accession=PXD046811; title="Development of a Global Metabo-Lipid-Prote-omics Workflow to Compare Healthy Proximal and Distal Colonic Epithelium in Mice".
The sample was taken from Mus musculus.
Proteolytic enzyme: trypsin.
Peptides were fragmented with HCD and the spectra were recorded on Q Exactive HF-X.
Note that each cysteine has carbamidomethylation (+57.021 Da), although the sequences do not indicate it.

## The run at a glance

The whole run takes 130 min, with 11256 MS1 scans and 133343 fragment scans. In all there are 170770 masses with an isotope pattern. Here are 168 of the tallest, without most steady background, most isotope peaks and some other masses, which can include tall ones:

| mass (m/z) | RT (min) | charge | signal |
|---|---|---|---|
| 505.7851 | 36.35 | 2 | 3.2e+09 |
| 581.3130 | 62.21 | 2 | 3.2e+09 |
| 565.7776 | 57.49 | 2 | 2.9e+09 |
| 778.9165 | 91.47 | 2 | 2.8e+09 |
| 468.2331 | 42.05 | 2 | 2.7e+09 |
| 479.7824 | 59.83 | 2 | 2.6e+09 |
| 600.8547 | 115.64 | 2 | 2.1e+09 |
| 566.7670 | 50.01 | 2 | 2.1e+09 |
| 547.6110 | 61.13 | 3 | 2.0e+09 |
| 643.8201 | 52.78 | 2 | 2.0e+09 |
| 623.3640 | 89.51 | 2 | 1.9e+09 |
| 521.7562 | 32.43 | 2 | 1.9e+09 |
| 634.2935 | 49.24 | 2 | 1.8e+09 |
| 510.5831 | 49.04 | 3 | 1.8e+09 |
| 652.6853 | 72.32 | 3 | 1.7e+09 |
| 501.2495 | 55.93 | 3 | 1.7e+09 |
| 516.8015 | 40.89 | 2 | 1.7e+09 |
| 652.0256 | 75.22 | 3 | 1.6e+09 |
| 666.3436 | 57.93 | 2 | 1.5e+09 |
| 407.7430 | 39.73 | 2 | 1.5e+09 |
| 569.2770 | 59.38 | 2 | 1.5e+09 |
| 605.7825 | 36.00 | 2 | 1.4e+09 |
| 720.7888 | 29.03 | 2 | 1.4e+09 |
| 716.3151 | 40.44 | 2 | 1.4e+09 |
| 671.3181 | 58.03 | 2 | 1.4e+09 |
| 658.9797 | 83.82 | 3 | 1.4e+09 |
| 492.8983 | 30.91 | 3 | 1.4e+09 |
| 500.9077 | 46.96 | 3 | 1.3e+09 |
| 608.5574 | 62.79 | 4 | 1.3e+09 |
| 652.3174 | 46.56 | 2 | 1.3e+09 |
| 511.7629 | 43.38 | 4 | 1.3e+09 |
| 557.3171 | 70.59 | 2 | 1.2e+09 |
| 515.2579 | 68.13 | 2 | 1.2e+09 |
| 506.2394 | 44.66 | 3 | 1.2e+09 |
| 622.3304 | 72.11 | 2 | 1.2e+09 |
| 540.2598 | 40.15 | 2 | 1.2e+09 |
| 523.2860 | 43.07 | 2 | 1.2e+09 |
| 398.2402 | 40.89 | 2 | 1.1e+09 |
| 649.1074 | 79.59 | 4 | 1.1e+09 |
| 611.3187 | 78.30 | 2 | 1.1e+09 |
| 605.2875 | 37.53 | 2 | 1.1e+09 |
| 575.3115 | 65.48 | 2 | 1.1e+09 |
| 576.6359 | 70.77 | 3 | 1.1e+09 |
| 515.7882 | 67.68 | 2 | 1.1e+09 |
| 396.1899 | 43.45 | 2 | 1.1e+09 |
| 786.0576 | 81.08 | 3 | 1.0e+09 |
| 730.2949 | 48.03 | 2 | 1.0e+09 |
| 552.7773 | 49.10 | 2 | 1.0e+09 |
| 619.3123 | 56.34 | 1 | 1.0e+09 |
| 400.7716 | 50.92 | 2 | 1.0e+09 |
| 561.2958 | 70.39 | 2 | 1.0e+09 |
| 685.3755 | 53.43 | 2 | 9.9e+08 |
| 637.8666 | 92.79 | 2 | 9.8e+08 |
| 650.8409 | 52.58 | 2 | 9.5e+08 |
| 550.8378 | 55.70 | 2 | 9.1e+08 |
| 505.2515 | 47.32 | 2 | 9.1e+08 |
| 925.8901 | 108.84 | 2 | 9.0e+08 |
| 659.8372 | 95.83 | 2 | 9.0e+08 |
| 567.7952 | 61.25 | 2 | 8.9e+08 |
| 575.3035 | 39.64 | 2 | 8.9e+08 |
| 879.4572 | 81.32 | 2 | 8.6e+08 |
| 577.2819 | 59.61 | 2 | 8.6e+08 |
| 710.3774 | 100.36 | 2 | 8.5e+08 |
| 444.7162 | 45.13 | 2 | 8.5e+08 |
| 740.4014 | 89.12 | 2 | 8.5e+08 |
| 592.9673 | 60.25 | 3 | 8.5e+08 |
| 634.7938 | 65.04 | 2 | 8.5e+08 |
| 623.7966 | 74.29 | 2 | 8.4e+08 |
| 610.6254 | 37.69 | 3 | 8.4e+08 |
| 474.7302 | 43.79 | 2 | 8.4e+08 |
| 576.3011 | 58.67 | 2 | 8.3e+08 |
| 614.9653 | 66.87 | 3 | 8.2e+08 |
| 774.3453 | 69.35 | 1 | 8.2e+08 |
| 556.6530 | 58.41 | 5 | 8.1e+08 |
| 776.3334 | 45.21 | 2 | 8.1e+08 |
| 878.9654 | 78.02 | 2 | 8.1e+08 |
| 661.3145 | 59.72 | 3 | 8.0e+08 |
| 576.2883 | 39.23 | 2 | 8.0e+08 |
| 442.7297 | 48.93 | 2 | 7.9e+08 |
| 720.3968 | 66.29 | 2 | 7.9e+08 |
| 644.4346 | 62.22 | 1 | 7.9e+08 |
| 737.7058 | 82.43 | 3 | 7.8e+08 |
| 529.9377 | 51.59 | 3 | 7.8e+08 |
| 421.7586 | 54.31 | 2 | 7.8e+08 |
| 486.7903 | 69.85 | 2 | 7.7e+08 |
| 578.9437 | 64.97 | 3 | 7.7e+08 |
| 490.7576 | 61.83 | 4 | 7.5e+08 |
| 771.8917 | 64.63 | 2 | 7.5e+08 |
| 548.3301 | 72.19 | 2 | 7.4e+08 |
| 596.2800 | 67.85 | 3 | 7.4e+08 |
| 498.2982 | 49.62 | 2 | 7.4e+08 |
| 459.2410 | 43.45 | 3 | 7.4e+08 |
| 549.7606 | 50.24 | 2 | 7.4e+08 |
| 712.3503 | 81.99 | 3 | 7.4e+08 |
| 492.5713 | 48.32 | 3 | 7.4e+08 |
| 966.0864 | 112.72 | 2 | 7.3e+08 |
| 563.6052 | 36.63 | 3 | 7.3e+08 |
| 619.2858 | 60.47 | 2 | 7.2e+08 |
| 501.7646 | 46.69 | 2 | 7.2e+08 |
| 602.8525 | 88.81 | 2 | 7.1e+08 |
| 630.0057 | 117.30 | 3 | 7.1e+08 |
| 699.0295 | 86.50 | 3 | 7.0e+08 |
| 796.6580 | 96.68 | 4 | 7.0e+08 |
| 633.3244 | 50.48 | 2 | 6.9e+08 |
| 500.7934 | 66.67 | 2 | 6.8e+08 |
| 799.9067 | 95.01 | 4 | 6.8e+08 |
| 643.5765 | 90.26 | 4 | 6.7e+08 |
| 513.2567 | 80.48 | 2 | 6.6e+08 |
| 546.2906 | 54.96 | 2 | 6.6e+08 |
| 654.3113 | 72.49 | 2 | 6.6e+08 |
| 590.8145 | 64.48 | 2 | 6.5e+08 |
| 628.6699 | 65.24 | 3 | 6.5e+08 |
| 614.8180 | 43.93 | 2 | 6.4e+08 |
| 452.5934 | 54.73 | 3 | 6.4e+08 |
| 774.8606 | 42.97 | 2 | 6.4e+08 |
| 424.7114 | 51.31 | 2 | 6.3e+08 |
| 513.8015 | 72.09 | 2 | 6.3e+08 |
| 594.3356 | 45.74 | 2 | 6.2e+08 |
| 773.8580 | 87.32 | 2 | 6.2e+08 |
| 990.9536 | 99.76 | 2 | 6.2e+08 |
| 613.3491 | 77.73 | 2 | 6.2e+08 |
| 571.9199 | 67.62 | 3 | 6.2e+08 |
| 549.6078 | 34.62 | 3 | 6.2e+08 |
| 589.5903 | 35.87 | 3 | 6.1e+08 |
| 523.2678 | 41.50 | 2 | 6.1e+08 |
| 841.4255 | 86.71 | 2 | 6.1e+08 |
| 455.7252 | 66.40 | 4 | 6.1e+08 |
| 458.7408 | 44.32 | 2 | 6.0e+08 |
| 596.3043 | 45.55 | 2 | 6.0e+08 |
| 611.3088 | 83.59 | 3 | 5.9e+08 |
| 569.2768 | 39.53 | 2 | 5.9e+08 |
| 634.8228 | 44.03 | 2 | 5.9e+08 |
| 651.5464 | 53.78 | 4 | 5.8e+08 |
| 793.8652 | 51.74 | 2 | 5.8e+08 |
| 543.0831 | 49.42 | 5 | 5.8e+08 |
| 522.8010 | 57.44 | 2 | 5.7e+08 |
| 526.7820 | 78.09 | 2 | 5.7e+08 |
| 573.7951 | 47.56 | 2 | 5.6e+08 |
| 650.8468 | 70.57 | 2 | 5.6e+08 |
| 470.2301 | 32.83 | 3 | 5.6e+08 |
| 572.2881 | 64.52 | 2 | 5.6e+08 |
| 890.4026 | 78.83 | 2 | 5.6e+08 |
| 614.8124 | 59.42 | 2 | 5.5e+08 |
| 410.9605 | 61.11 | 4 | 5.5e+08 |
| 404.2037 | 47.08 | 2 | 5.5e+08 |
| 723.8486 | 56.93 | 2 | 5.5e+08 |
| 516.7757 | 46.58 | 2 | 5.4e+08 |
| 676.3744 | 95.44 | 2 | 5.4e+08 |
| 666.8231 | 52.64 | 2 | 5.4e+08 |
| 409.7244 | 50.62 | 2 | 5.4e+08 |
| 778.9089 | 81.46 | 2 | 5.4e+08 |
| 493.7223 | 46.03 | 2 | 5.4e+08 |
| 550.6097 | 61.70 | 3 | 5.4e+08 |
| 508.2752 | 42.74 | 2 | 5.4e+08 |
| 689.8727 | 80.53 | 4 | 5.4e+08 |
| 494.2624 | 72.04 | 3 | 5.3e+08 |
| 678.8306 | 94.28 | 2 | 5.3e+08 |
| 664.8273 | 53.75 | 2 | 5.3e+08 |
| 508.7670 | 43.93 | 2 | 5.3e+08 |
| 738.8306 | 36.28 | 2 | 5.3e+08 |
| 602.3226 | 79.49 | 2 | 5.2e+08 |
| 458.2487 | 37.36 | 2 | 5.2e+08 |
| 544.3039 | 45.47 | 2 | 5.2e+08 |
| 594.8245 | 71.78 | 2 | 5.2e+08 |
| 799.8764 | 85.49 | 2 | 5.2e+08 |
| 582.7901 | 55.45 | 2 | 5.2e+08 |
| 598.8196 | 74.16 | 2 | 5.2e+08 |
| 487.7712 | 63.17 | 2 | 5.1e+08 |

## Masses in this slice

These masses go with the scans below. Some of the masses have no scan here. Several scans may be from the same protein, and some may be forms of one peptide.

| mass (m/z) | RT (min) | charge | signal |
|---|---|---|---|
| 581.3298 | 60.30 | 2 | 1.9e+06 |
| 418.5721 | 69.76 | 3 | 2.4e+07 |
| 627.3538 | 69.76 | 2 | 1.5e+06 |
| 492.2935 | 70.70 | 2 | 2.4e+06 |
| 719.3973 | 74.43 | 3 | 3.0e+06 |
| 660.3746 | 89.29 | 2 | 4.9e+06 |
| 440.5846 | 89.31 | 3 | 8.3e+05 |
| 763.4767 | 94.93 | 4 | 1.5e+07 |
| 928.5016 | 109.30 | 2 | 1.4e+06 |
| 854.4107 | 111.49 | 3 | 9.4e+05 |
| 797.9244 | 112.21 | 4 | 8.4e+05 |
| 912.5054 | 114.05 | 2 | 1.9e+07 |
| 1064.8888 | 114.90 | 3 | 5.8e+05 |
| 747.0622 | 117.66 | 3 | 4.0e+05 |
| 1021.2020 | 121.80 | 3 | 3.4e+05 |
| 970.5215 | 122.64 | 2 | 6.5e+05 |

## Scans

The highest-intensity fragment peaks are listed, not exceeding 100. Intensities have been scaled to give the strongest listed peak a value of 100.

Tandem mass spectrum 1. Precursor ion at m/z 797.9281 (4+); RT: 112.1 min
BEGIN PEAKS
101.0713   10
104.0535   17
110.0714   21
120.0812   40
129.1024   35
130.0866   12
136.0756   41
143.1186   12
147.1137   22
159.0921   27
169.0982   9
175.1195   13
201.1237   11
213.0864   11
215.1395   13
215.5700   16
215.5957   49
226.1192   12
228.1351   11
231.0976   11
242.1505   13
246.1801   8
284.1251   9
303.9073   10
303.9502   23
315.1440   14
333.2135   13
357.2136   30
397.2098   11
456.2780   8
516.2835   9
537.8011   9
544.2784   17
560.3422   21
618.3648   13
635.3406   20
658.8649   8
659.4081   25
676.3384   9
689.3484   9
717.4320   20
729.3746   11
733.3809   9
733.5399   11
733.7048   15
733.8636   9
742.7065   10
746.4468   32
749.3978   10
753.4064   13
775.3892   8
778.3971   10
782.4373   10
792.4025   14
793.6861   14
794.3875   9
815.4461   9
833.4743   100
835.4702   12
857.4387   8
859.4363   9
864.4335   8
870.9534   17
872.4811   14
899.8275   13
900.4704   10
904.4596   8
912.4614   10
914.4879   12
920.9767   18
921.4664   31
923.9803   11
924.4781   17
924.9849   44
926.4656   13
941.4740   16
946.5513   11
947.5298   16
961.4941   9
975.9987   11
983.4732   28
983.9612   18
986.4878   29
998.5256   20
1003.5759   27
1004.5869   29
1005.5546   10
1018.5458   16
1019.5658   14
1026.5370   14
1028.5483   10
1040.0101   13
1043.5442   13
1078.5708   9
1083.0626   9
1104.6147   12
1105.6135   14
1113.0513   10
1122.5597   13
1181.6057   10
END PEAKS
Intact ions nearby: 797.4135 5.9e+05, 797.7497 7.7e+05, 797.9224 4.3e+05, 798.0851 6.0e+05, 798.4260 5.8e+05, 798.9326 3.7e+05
Match: KNLYVVTEAYEVSKDTMLTGLSSVNLSVK 99%
Matched peaks: 833.47 y8 | 136.08 immonium Y | 129.10 y1-H2O | 746.45 y7 | 986.49 b17 2+ | 1004.59 y10 M+1 | 1003.58 y10 | 659.41 y6 | 147.11 y1 | 560.34 y5 | 717.43 b6 | 920.98 b16 2+ | 104.05 immonium M | 1018.55 b9 | 947.53 b8 | 1105.61 y11 M+1 | 333.21 y3 | 215.14 y4-NH3 2+ | 618.36 b5 | 1104.61 y11 | 226.12 b2-NH3 | 130.09 y1-NH3 | 729.37 b19 3+ | 946.55 y9 | 912.46 b16-NH3 2+ | 1181.61 b10 | 1113.05 b20-H2O 2+ | 815.45 y8-H2O | 246.18 y2
Probably mixed in: APDLFPSDFKFDTPVDKLPQL, charge 3, m/z 797.41; its peaks: 169.10 b2 | 284.13 b3 | 357.21 y3 | 397.21 b4 | 544.28 b5

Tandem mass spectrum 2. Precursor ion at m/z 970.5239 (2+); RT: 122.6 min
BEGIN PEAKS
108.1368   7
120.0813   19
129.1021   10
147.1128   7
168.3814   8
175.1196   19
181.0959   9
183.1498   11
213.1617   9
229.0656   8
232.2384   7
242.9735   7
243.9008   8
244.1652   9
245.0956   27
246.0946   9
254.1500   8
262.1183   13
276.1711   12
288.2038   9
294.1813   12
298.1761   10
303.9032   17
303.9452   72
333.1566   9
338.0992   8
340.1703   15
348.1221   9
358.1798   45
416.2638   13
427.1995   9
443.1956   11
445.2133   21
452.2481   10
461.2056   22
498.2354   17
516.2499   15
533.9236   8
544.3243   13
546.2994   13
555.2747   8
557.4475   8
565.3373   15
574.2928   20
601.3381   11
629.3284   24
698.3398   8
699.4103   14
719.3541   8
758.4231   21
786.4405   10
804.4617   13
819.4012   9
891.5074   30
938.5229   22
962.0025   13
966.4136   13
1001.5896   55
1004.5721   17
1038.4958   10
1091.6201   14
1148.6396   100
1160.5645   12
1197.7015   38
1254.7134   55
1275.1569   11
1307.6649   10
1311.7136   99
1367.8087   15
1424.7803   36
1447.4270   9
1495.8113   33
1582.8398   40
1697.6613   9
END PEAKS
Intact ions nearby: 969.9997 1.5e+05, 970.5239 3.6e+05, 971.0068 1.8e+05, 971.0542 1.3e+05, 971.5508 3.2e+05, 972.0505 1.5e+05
Match: M(ox)PLSALYGSLSFLQQLR 99%
Matched peaks: 1148.64 y10 | 1311.71 y11 | 358.18 b3 | 1582.84 y14 | 1424.78 y12 | 1495.81 y13 | 891.51 y7 | 245.10 b2 | 629.33 b6 | 938.52 prec-CH4SO 2+ | 445.21 b4 | 120.08 immonium F | 175.12 y1 | 498.24 b5-H2O | 1004.57 y8 | 516.25 b5 | 565.34 b6-CH4SO | 340.17 b3-H2O | 1091.62 y9 | 544.32 y4 | 962.00 prec-NH3 2+ | 416.26 y3 | 804.46 y6 | 294.18 b3-CH4SO | 601.34 a6 | 298.18 internal PLS | 452.25 b5-CH4SO | 288.20 y2 | 427.20 b4-H2O | 181.10 b2-CH4SO
Probably mixed in: ISEMLLGPVPPGFVFLPK, charge 2, m/z 971.05; its peaks: 147.11 y1 | 244.17 y2 | 461.21 b4 | 574.29 b5 | 1001.59 y9 | 1197.70 y11 | 1367.81 y13

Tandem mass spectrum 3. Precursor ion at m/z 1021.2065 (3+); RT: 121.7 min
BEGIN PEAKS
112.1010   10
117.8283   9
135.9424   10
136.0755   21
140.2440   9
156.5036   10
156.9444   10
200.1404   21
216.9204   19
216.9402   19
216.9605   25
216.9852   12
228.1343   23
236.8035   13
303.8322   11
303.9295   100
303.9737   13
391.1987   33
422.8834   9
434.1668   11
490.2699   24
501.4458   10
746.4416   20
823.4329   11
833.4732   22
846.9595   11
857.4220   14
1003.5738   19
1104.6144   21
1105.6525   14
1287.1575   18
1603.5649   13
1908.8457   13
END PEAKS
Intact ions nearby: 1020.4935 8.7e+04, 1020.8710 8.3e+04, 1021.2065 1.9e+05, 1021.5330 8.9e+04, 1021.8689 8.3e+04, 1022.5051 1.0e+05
Match: NLYVVTEAYEVSKDTMLTGLSSVNLSVK at M+1 90%
Matched peaks: 391.20 b3 | 490.27 b4 | 228.13 b2 | 833.47 y8 | 200.14 a2 | 1104.61 y11 | 136.08 immonium Y | 746.44 y7 | 1003.57 y10 | 846.96 y16 2+

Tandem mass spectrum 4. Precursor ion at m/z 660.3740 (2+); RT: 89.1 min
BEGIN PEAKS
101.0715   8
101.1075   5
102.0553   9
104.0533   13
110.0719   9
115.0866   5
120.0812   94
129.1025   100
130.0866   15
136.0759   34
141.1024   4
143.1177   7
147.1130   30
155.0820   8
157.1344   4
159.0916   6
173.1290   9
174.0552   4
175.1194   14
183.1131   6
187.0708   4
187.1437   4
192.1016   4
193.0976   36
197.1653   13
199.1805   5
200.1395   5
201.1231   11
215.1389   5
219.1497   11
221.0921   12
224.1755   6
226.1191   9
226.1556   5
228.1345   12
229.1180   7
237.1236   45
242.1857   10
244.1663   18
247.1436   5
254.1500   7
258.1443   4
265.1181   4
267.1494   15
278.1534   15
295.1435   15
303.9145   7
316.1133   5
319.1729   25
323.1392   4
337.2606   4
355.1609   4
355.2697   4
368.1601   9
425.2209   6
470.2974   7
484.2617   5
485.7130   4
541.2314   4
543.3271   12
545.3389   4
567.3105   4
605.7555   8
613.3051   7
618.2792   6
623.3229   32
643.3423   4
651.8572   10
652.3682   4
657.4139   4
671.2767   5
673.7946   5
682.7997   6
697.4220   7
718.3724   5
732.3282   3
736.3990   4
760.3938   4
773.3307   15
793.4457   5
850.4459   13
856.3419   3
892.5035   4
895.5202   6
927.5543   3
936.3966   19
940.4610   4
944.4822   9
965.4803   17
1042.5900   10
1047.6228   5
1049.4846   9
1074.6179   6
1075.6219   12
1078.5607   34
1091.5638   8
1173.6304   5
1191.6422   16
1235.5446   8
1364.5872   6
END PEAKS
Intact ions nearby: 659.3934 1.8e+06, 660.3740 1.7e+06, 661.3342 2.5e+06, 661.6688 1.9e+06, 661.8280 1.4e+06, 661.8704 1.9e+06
Match: KLLDNLPTFMK 99%
Matched peaks: 129.10 y1-H2O | 120.08 immonium F | 1078.56 y9 | 623.32 y5 | 147.11 y1 | 965.48 y8 | 1191.64 y10 | 278.15 y2 | 130.09 y1-NH3 | 104.05 immonium M | 850.45 y7 | 242.19 b2 | 651.86 prec-NH3 2+ | 1042.59 b9 | 697.42 b6 | 470.30 b4 | 425.22 y3 | 895.52 b8 | 224.18 b2-H2O | 1173.63 b10 | 101.11 a1 | 736.40 y6 | 355.27 b3 | 337.26 b3-H2O | 567.31 b5-NH3
Probably mixed in: GYFFVEGELYCETHAR, charge 3, m/z 659.96; its peaks: 175.12 y1 | 221.09 b2 | 368.16 b3 | 484.26 y4 | 613.31 y5 | 773.33 y6 | 936.40 y7 | 1049.48 y8 | 1235.54 y10 | 1364.59 y11

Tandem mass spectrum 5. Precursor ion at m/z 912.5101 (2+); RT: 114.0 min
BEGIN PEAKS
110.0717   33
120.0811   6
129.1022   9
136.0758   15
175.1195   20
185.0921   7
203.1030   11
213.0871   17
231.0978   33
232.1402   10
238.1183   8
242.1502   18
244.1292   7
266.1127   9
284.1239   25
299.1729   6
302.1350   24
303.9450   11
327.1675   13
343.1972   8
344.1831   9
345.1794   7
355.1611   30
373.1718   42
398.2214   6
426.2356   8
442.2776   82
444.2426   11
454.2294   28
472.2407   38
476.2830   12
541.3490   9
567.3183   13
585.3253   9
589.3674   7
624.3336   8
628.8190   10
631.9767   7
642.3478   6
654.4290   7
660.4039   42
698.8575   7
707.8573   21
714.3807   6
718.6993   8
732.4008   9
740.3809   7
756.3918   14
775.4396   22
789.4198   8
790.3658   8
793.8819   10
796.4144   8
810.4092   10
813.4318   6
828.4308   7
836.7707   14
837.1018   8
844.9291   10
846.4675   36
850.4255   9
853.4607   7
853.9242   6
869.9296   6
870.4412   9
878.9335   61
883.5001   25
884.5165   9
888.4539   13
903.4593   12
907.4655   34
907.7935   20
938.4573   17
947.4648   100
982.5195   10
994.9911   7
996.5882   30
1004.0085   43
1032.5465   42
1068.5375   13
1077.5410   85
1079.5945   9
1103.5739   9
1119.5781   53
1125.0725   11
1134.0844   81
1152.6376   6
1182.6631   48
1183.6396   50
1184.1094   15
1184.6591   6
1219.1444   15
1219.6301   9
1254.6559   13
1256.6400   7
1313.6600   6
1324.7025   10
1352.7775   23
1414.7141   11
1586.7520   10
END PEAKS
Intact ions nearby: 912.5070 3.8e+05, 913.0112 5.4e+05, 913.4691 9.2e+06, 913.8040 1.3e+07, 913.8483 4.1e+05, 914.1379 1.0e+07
Match: TELQGLWINDIVPIGR 85%
Matched peaks: 442.28 y4 | 1182.66 y10 | 472.24 b4 | 231.10 b2 | 996.59 y9 | 454.23 b4-H2O | 883.50 y8 | 1352.78 y12 | 175.12 y1 | 213.09 b2-H2O | 444.24 a4 | 203.10 a2 | 810.41 b7-H2O | 232.14 y2 | 541.35 y5 | 732.40 y13-NH3 2+ | 344.18 b3 | 624.33 b6-H2O | 654.43 y6 | 828.43 b7 | 853.46 y15-NH3 2+ | 642.35 b6 | 299.17 internal LQG

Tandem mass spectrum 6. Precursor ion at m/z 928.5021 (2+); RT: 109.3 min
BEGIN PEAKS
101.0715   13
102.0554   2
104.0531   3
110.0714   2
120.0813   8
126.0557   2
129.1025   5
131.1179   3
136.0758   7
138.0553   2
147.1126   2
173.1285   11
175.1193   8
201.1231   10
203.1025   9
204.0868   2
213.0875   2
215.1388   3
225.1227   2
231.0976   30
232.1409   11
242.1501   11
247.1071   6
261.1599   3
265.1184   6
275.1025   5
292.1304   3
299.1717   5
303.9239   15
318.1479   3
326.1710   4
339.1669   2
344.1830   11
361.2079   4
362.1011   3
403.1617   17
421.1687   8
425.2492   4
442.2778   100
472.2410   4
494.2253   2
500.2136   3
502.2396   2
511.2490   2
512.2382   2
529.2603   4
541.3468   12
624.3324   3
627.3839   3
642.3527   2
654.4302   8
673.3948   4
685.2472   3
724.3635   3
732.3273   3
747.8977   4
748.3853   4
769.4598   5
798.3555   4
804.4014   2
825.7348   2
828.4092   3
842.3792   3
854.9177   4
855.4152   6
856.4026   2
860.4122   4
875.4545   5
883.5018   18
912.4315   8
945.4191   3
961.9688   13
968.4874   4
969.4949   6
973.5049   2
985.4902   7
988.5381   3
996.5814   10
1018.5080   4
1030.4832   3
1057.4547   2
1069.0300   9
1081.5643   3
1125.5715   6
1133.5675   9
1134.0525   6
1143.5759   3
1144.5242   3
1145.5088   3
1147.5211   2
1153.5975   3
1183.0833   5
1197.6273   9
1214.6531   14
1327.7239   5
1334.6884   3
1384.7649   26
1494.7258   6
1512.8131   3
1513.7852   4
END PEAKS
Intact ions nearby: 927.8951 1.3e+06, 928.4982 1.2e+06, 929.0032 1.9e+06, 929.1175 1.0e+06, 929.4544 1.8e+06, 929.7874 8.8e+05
Compared with scan 5, this peptide measures about 31.98 Da heavier. The peaks in common include that scan's b6, y1, y2, y4, y5, y6, y8 and y9. Shifted by that mass: scan 5's b7 to 860.41, y10 to 1214.65, y12 to 1384.76.
Match: TELQGLW(diox)INDIVPIGR 90%
Matched peaks: 442.28 y4 | 231.10 b2 | 1384.76 y12 | 883.50 y8 | 1214.65 y10 | 101.07 immonium Q | 541.35 y5 | 232.14 y2 | 242.15 internal LQ | 344.18 b3 | 996.58 y9 | 1197.63 y10-NH3 | 203.10 a2 | 175.12 y1 | 654.43 y6 | 769.46 y7 | 1327.72 y11 | 299.17 internal LQG | 472.24 b4 | 326.17 b3-H2O | 747.90 y13-H2O 2+ | 425.25 y4-NH3 | 529.26 b5 | 860.41 b7 | 1512.81 y13 | 624.33 b6-H2O | 512.24 b5-NH3 | 511.25 b5-H2O | 102.06 immonium E | 213.09 b2-H2O | 642.35 b6 | 973.50 b8

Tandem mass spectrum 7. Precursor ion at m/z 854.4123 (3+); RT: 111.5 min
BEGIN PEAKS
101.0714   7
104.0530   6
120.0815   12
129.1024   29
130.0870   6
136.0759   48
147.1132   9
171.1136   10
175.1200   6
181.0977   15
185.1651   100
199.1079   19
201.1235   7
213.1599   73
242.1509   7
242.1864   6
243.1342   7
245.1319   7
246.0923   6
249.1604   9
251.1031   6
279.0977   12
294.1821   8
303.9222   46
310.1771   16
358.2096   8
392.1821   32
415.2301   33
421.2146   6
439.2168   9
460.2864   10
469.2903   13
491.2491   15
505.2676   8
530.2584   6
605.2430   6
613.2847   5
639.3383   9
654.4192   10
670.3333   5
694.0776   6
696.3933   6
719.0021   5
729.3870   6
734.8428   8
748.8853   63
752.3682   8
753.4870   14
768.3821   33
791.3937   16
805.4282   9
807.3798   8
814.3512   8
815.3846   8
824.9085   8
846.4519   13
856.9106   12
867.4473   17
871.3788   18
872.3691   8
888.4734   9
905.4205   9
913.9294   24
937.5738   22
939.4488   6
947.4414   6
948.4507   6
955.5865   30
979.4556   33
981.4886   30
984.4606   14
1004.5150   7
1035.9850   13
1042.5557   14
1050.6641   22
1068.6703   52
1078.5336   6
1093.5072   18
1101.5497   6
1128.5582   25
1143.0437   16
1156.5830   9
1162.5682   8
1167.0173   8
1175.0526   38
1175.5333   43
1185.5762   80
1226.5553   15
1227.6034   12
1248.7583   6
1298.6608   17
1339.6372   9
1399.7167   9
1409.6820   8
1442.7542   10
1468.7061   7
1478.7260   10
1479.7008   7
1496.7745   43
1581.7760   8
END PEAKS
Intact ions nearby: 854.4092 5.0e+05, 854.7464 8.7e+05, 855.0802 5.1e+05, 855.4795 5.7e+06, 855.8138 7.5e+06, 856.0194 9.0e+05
Match: VLYDLMNMLELNQLGHM(ox)DGPGGK 99%
Matched peaks: 185.17 a2 | 213.16 b2 | 136.08 immonium Y | 1175.05 y21 2+ | 979.46 y18 2+ | 415.23 y5 | 392.18 internal LYD | 129.10 y1-H2O | 913.93 y17 2+ | 1093.51 y20 2+ | 871.38 y9 | 791.39 y15 2+ | 1143.04 y21-CH4SO 2+ | 491.25 b4 | 1226.56 y12 | 984.46 y10 | 1035.99 y19 2+ | 856.91 y16 2+ | 147.11 y1 | 1339.64 y13 | 905.42 y17-NH3 2+ | 734.84 y14 2+ | 358.21 y4 | 1162.57 y12-CH4SO | 807.38 y9-CH4SO | 824.91 y16-CH4SO 2+ | 814.35 y8 | 505.27 internal LYDL | 1581.78 y15 | 1468.71 y14 | 101.07 immonium Q | 130.09 y1-NH3 | 104.05 immonium M | 530.26 y6 | 670.33 y13 2+

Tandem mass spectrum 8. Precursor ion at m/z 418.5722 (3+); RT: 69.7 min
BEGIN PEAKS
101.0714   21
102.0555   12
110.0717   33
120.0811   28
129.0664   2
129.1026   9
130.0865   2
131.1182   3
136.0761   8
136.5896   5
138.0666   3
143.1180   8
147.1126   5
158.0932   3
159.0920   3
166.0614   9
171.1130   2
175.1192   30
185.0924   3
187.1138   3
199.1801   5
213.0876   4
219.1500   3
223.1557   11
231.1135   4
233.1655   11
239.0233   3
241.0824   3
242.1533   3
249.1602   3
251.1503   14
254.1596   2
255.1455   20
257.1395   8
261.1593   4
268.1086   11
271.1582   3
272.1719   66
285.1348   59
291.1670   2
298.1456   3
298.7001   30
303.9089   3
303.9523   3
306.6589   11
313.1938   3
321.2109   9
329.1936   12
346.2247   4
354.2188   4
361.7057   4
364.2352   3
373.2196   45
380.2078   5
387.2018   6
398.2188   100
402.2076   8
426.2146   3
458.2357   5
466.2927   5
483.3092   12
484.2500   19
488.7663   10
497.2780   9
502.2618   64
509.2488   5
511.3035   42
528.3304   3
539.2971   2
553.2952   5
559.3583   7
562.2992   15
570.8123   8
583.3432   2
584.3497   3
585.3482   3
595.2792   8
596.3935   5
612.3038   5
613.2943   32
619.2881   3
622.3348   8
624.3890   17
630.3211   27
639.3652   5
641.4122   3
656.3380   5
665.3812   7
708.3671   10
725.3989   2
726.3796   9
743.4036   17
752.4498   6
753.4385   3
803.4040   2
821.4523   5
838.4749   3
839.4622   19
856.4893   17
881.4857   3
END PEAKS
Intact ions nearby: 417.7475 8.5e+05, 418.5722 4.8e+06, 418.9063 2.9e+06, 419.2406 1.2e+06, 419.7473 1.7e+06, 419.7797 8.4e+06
Match: LFHILQETPR 99%
Matched peaks: 398.22 b3 | 272.17 y2 | 502.26 y4 | 285.13 internal FH | 373.22 y3 | 511.30 b4 | 110.07 immonium H | 613.29 y5-NH3 | 175.12 y1 | 120.08 immonium F | 630.32 y5 | 101.07 immonium Q | 255.15 y2-NH3 | 839.46 y7-NH3 | 484.25 y4-H2O | 624.39 b5 | 856.49 y7 | 743.40 y6 | 562.30 y9-NH3 2+ | 251.15 internal HI | 483.31 a4 | 102.06 immonium E | 223.16 internal HI-CO | 233.17 a2 | 306.66 y5-H2O 2+ | 488.77 y8-NH3 2+ | 497.28 y8 2+ | 726.38 y6-NH3 | 257.14 internal FH-CO | 570.81 y9 2+ | 752.45 b6 | 136.59 y2 2+ | 596.39 a5 | 380.21 b3-H2O | 261.16 b2 | 187.11 y3 2+ | 838.47 y7-H2O | 158.09 y1-NH3 | 881.49 b7 | 364.24 internal HIL | 725.40 y6-H2O | 254.16 y2-H2O

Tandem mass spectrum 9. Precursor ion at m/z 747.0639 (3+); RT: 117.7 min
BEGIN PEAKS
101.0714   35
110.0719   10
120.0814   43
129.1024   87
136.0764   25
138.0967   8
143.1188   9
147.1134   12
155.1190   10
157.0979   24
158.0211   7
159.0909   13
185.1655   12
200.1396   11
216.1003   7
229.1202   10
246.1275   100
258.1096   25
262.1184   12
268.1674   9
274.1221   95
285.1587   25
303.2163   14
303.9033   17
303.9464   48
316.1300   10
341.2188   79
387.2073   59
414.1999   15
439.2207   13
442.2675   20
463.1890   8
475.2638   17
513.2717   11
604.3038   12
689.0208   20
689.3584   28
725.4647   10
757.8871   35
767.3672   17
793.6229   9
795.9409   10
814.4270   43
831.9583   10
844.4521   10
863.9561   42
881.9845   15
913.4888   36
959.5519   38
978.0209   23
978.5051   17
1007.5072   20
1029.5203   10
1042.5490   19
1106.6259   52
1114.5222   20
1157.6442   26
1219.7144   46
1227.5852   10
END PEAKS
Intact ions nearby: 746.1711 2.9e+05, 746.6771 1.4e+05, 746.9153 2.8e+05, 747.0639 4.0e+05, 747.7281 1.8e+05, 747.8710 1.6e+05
Match: GVQEVVLSSILSM(ox)LYEGDRK 99%
Matched peaks: 129.10 a2 | 814.43 y14 2+ | 863.96 y15 2+ | 913.49 y16 2+ | 101.07 immonium Q | 757.89 y13 2+ | 136.08 immonium Y | 285.16 b3 | 157.10 b2 | 978.02 y17 2+ | 1114.52 y9 | 767.37 y6 | 475.26 y4 | 414.20 b4 | 303.22 y2 | 147.11 y1 | 604.30 y5 | 513.27 b5 | 1227.59 y10 | 831.96 y15-CH4SO 2+

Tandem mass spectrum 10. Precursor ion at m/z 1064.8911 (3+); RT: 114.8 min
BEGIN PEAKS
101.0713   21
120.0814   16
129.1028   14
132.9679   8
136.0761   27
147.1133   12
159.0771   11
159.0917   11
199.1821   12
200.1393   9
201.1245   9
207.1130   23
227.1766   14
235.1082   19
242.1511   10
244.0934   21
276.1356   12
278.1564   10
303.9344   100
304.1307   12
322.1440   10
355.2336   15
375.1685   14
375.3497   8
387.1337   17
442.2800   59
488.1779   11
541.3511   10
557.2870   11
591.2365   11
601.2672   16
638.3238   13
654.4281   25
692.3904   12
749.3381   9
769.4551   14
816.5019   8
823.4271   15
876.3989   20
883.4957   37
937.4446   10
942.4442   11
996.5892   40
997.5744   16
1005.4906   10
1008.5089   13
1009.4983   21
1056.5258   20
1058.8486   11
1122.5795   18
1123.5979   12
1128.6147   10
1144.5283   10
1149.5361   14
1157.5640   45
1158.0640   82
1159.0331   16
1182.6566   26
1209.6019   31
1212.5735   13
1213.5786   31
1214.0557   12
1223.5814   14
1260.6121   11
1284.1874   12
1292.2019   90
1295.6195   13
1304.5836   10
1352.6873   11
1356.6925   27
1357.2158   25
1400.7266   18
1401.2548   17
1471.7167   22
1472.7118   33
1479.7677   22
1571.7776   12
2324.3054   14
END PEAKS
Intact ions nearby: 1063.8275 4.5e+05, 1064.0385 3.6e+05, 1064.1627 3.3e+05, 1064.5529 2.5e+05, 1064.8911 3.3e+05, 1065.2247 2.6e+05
Match: YASASEPTEIYRTELQGLWINDIVPIGR at M+1 90%
Matched peaks: 1292.20 y22 2+ | 442.28 y4 | 996.59 y9 | 883.50 y8 | 136.08 immonium Y | 1182.66 y10 | 654.43 y6 | 207.11 a2 | 101.07 immonium Q | 235.11 b2 | 375.17 b4-H2O | 769.46 y7 | 304.13 b3-H2O | 591.24 b6-H2O | 159.09 immonium W | 1260.61 b22-H2O 2+ | 1128.61 y19 2+ | 322.14 b3 | 1005.49 b18 2+ | 541.35 y5

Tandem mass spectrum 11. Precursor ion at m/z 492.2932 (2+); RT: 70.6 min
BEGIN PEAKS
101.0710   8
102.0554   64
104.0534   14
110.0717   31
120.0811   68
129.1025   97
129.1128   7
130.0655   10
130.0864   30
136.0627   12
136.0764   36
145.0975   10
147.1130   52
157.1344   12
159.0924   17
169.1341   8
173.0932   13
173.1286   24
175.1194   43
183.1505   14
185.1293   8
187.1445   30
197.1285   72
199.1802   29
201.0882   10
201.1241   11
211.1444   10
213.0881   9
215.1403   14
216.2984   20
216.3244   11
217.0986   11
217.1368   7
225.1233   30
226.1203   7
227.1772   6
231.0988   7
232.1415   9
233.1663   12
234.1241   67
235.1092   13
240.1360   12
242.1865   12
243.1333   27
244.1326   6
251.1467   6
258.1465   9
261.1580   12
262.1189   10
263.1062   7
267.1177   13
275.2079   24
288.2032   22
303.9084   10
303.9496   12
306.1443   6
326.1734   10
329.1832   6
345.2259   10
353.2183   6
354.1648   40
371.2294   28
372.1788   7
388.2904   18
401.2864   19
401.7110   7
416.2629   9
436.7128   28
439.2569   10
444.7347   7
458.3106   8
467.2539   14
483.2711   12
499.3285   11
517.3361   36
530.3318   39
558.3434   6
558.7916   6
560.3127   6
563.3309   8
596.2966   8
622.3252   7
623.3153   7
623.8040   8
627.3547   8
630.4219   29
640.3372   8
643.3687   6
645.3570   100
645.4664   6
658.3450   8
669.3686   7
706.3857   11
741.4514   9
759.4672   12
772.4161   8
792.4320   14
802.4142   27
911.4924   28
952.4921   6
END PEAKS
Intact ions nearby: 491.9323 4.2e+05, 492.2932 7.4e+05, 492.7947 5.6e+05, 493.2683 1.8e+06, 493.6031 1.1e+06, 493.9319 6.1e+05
Match: (pyro)-QLELEIKK 99%
Matched peaks: 129.10 y1-H2O | 197.13 a2 | 102.06 immonium E | 147.11 y1 | 354.16 b3 | 517.34 y4 | 225.12 b2 | 130.09 y1-NH3 | 630.42 y5 | 371.23 y6-H2O 2+ | 275.21 y2 | 388.29 y3 | 467.25 b4 | 759.47 y6 | 499.33 y4-H2O | 439.26 a4 | 326.17 a3 | 741.45 y6-H2O | 101.07 immonium Q | 596.30 b5 | 372.18 internal ELE

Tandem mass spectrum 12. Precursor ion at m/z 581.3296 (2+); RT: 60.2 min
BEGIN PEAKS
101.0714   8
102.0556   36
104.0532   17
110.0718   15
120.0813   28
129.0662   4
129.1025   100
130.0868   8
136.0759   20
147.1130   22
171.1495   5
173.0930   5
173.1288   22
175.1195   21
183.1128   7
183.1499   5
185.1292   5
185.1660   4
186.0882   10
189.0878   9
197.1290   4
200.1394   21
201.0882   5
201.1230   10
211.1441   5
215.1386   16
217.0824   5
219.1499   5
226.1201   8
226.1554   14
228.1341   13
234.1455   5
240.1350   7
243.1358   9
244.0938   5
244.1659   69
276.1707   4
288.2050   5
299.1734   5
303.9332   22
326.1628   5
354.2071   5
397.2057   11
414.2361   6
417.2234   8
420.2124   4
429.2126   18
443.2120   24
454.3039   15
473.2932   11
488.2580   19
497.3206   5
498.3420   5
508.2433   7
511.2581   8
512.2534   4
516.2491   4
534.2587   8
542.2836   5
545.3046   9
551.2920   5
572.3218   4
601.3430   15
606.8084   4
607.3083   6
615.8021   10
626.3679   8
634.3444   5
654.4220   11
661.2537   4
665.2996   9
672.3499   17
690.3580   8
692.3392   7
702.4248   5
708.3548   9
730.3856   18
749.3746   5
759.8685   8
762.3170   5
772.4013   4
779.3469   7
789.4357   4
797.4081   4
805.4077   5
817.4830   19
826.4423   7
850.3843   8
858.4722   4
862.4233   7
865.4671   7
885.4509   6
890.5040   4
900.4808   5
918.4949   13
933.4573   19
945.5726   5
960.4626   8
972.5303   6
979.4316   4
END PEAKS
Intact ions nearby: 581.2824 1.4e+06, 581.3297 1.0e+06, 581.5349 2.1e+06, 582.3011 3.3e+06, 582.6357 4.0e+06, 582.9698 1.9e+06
Match: SEKYSIPIPK 99%
Matched peaks: 129.10 y1-H2O | 244.17 y2 | 102.06 immonium E | 147.11 y1 | 136.08 immonium Y | 817.48 y7 | 454.30 y4 | 226.16 y2-H2O | 918.49 b8 | 473.29 y8 2+ | 654.42 y6 | 189.09 a2 | 708.35 b6 | 130.09 y1-NH3 | 508.24 b4 | 945.57 y8 | 805.41 b7 | 217.08 b2 | 900.48 b8-H2O | 572.32 prec-H2O 2+ | 890.50 a8

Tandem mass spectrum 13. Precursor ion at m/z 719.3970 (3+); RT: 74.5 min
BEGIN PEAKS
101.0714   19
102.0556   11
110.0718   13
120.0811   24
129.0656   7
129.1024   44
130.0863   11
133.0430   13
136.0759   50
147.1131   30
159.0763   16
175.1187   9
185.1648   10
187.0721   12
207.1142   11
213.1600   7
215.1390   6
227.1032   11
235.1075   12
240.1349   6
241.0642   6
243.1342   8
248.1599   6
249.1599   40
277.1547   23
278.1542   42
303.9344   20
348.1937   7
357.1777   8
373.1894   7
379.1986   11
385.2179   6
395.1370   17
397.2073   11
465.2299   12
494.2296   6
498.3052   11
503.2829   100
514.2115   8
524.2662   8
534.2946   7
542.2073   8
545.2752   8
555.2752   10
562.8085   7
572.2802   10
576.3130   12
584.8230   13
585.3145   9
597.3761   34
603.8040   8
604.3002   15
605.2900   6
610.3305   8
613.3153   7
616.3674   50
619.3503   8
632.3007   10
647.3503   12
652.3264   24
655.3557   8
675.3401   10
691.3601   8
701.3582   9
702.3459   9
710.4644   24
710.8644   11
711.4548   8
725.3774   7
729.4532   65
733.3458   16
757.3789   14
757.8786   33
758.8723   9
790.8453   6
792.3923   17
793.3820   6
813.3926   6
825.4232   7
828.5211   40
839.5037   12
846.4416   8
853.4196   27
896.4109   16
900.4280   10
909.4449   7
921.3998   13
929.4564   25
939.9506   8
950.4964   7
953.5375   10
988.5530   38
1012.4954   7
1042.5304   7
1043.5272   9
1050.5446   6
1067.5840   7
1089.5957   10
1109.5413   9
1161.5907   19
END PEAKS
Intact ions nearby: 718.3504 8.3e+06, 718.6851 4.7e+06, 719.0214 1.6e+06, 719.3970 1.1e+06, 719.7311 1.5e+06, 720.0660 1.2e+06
Match: KQQLVIENNTCVILPSATK 99%
Matched peaks: 503.28 y5 | 729.45 y7 | 616.37 y6 | 129.10 y1-H2O | 828.52 y8 | 988.55 y9 | 597.38 b5 | 147.11 y1 | 120.08 b2-H2O 2+ | 710.46 b6 | 101.07 immonium Q | 584.82 b10 2+ | 133.04 immonium C(cam) | 576.31 b10-NH3 2+ | 839.50 b7 | 102.06 immonium E | 130.09 y1-NH3 | 498.31 b4 | 1089.60 y10 | 953.54 b8 | 357.18 internal IEN | 950.50 y17 2+ | 534.29 b9 2+ | 1067.58 b9 | 373.19 internal CVI | 248.16 y2 | 240.13 b2-NH3 | 1050.54 b9-NH3 | 385.22 b3

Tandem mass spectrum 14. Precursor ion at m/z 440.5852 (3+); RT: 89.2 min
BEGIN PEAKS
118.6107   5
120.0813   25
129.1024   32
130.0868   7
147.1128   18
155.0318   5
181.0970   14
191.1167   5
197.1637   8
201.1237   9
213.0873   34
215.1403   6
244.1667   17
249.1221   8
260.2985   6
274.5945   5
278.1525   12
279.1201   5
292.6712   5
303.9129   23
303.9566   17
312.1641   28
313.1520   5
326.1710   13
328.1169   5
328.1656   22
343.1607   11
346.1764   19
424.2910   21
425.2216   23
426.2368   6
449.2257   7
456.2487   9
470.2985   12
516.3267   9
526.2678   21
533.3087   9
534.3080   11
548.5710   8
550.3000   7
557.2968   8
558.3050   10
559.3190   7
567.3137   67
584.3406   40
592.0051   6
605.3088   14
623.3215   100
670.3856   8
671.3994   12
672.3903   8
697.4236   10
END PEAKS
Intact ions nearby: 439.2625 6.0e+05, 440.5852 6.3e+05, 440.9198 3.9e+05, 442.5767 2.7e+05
The same neutral mass as scan 4, in a different charge state and at about the same time. Recurring here: scan 4's b4, b6, y1, y2, y3 and y5.
Match: KLLDNLPTFMK 99%
Matched peaks: 623.32 y5 | 567.31 b5-NH3 | 584.34 b5 | 129.10 y1-H2O | 312.16 y5 2+ | 120.08 immonium F | 425.22 y3 | 328.17 internal PTF-H2O | 526.27 y4 | 346.18 internal PTF | 147.11 y1 | 605.31 y5-H2O | 278.15 y2 | 470.30 b4 | 343.16 internal LDN | 697.42 b6 | 249.12 internal TF | 130.09 y1-NH3 | 426.24 internal NLPT | 292.67 b5 2+

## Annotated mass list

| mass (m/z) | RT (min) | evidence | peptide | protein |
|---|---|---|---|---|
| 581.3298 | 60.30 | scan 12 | SEKYSIPIPK | Gsdmc2 (or a close relative) |
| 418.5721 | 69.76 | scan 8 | LFHILQETPR | Gsdmc2 (or a close relative) |
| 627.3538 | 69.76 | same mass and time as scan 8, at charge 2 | LFHILQETPR | Gsdmc2 (or a close relative) |
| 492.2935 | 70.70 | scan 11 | (pyro)-QLELEIKK | Chmp2b |
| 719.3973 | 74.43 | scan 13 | KQQLVIENNTCVILPSATK | Gsdmc2 (or a close relative) |
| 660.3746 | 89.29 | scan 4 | KLLDNLPTFMK | Gsdmc2 |
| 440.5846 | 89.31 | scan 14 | KLLDNLPTFMK | Gsdmc2 |
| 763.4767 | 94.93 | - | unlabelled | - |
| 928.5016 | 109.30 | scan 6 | TELQGLW(diox)INDIVPIGR | Gsdmc2 |
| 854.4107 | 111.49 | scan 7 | VLYDLMNMLELNQLGHM(ox)DGPGGK | Gsdmc2 |
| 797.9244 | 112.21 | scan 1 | KNLYVVTEAYEVSKDTMLTGLSSVNLSVK | Gsdmc2 |
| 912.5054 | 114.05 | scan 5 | TELQGLWINDIVPIGR | Gsdmc2 |
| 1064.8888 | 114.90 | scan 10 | YASASEPTEIYRTELQGLWINDIVPIGR at M+1 | Gsdmc2 |
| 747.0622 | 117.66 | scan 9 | GVQEVVLSSILSM(ox)LYEGDRK | Gsdmc2 |
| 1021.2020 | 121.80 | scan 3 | NLYVVTEAYEVSKDTMLTGLSSVNLSVK at M+1 | Gsdmc2 |
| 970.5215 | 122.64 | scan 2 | M(ox)PLSALYGSLSFLQQLR | Gsdmc2 |

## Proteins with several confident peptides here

- Scans 1, 2, 3, 4, 5, 6, 7, 8, 9, 10, 12, 13 and 14: 11 peptides of Gasdermin-C2 (Gsdmc2, Q2KHK6). These scans cover residues 35-44, 130-140, 147-175, 191-200, 208-226, 237-264, 293-335 and 449-465 of its 480 residues. 3 of the peptides could also come from a close relative.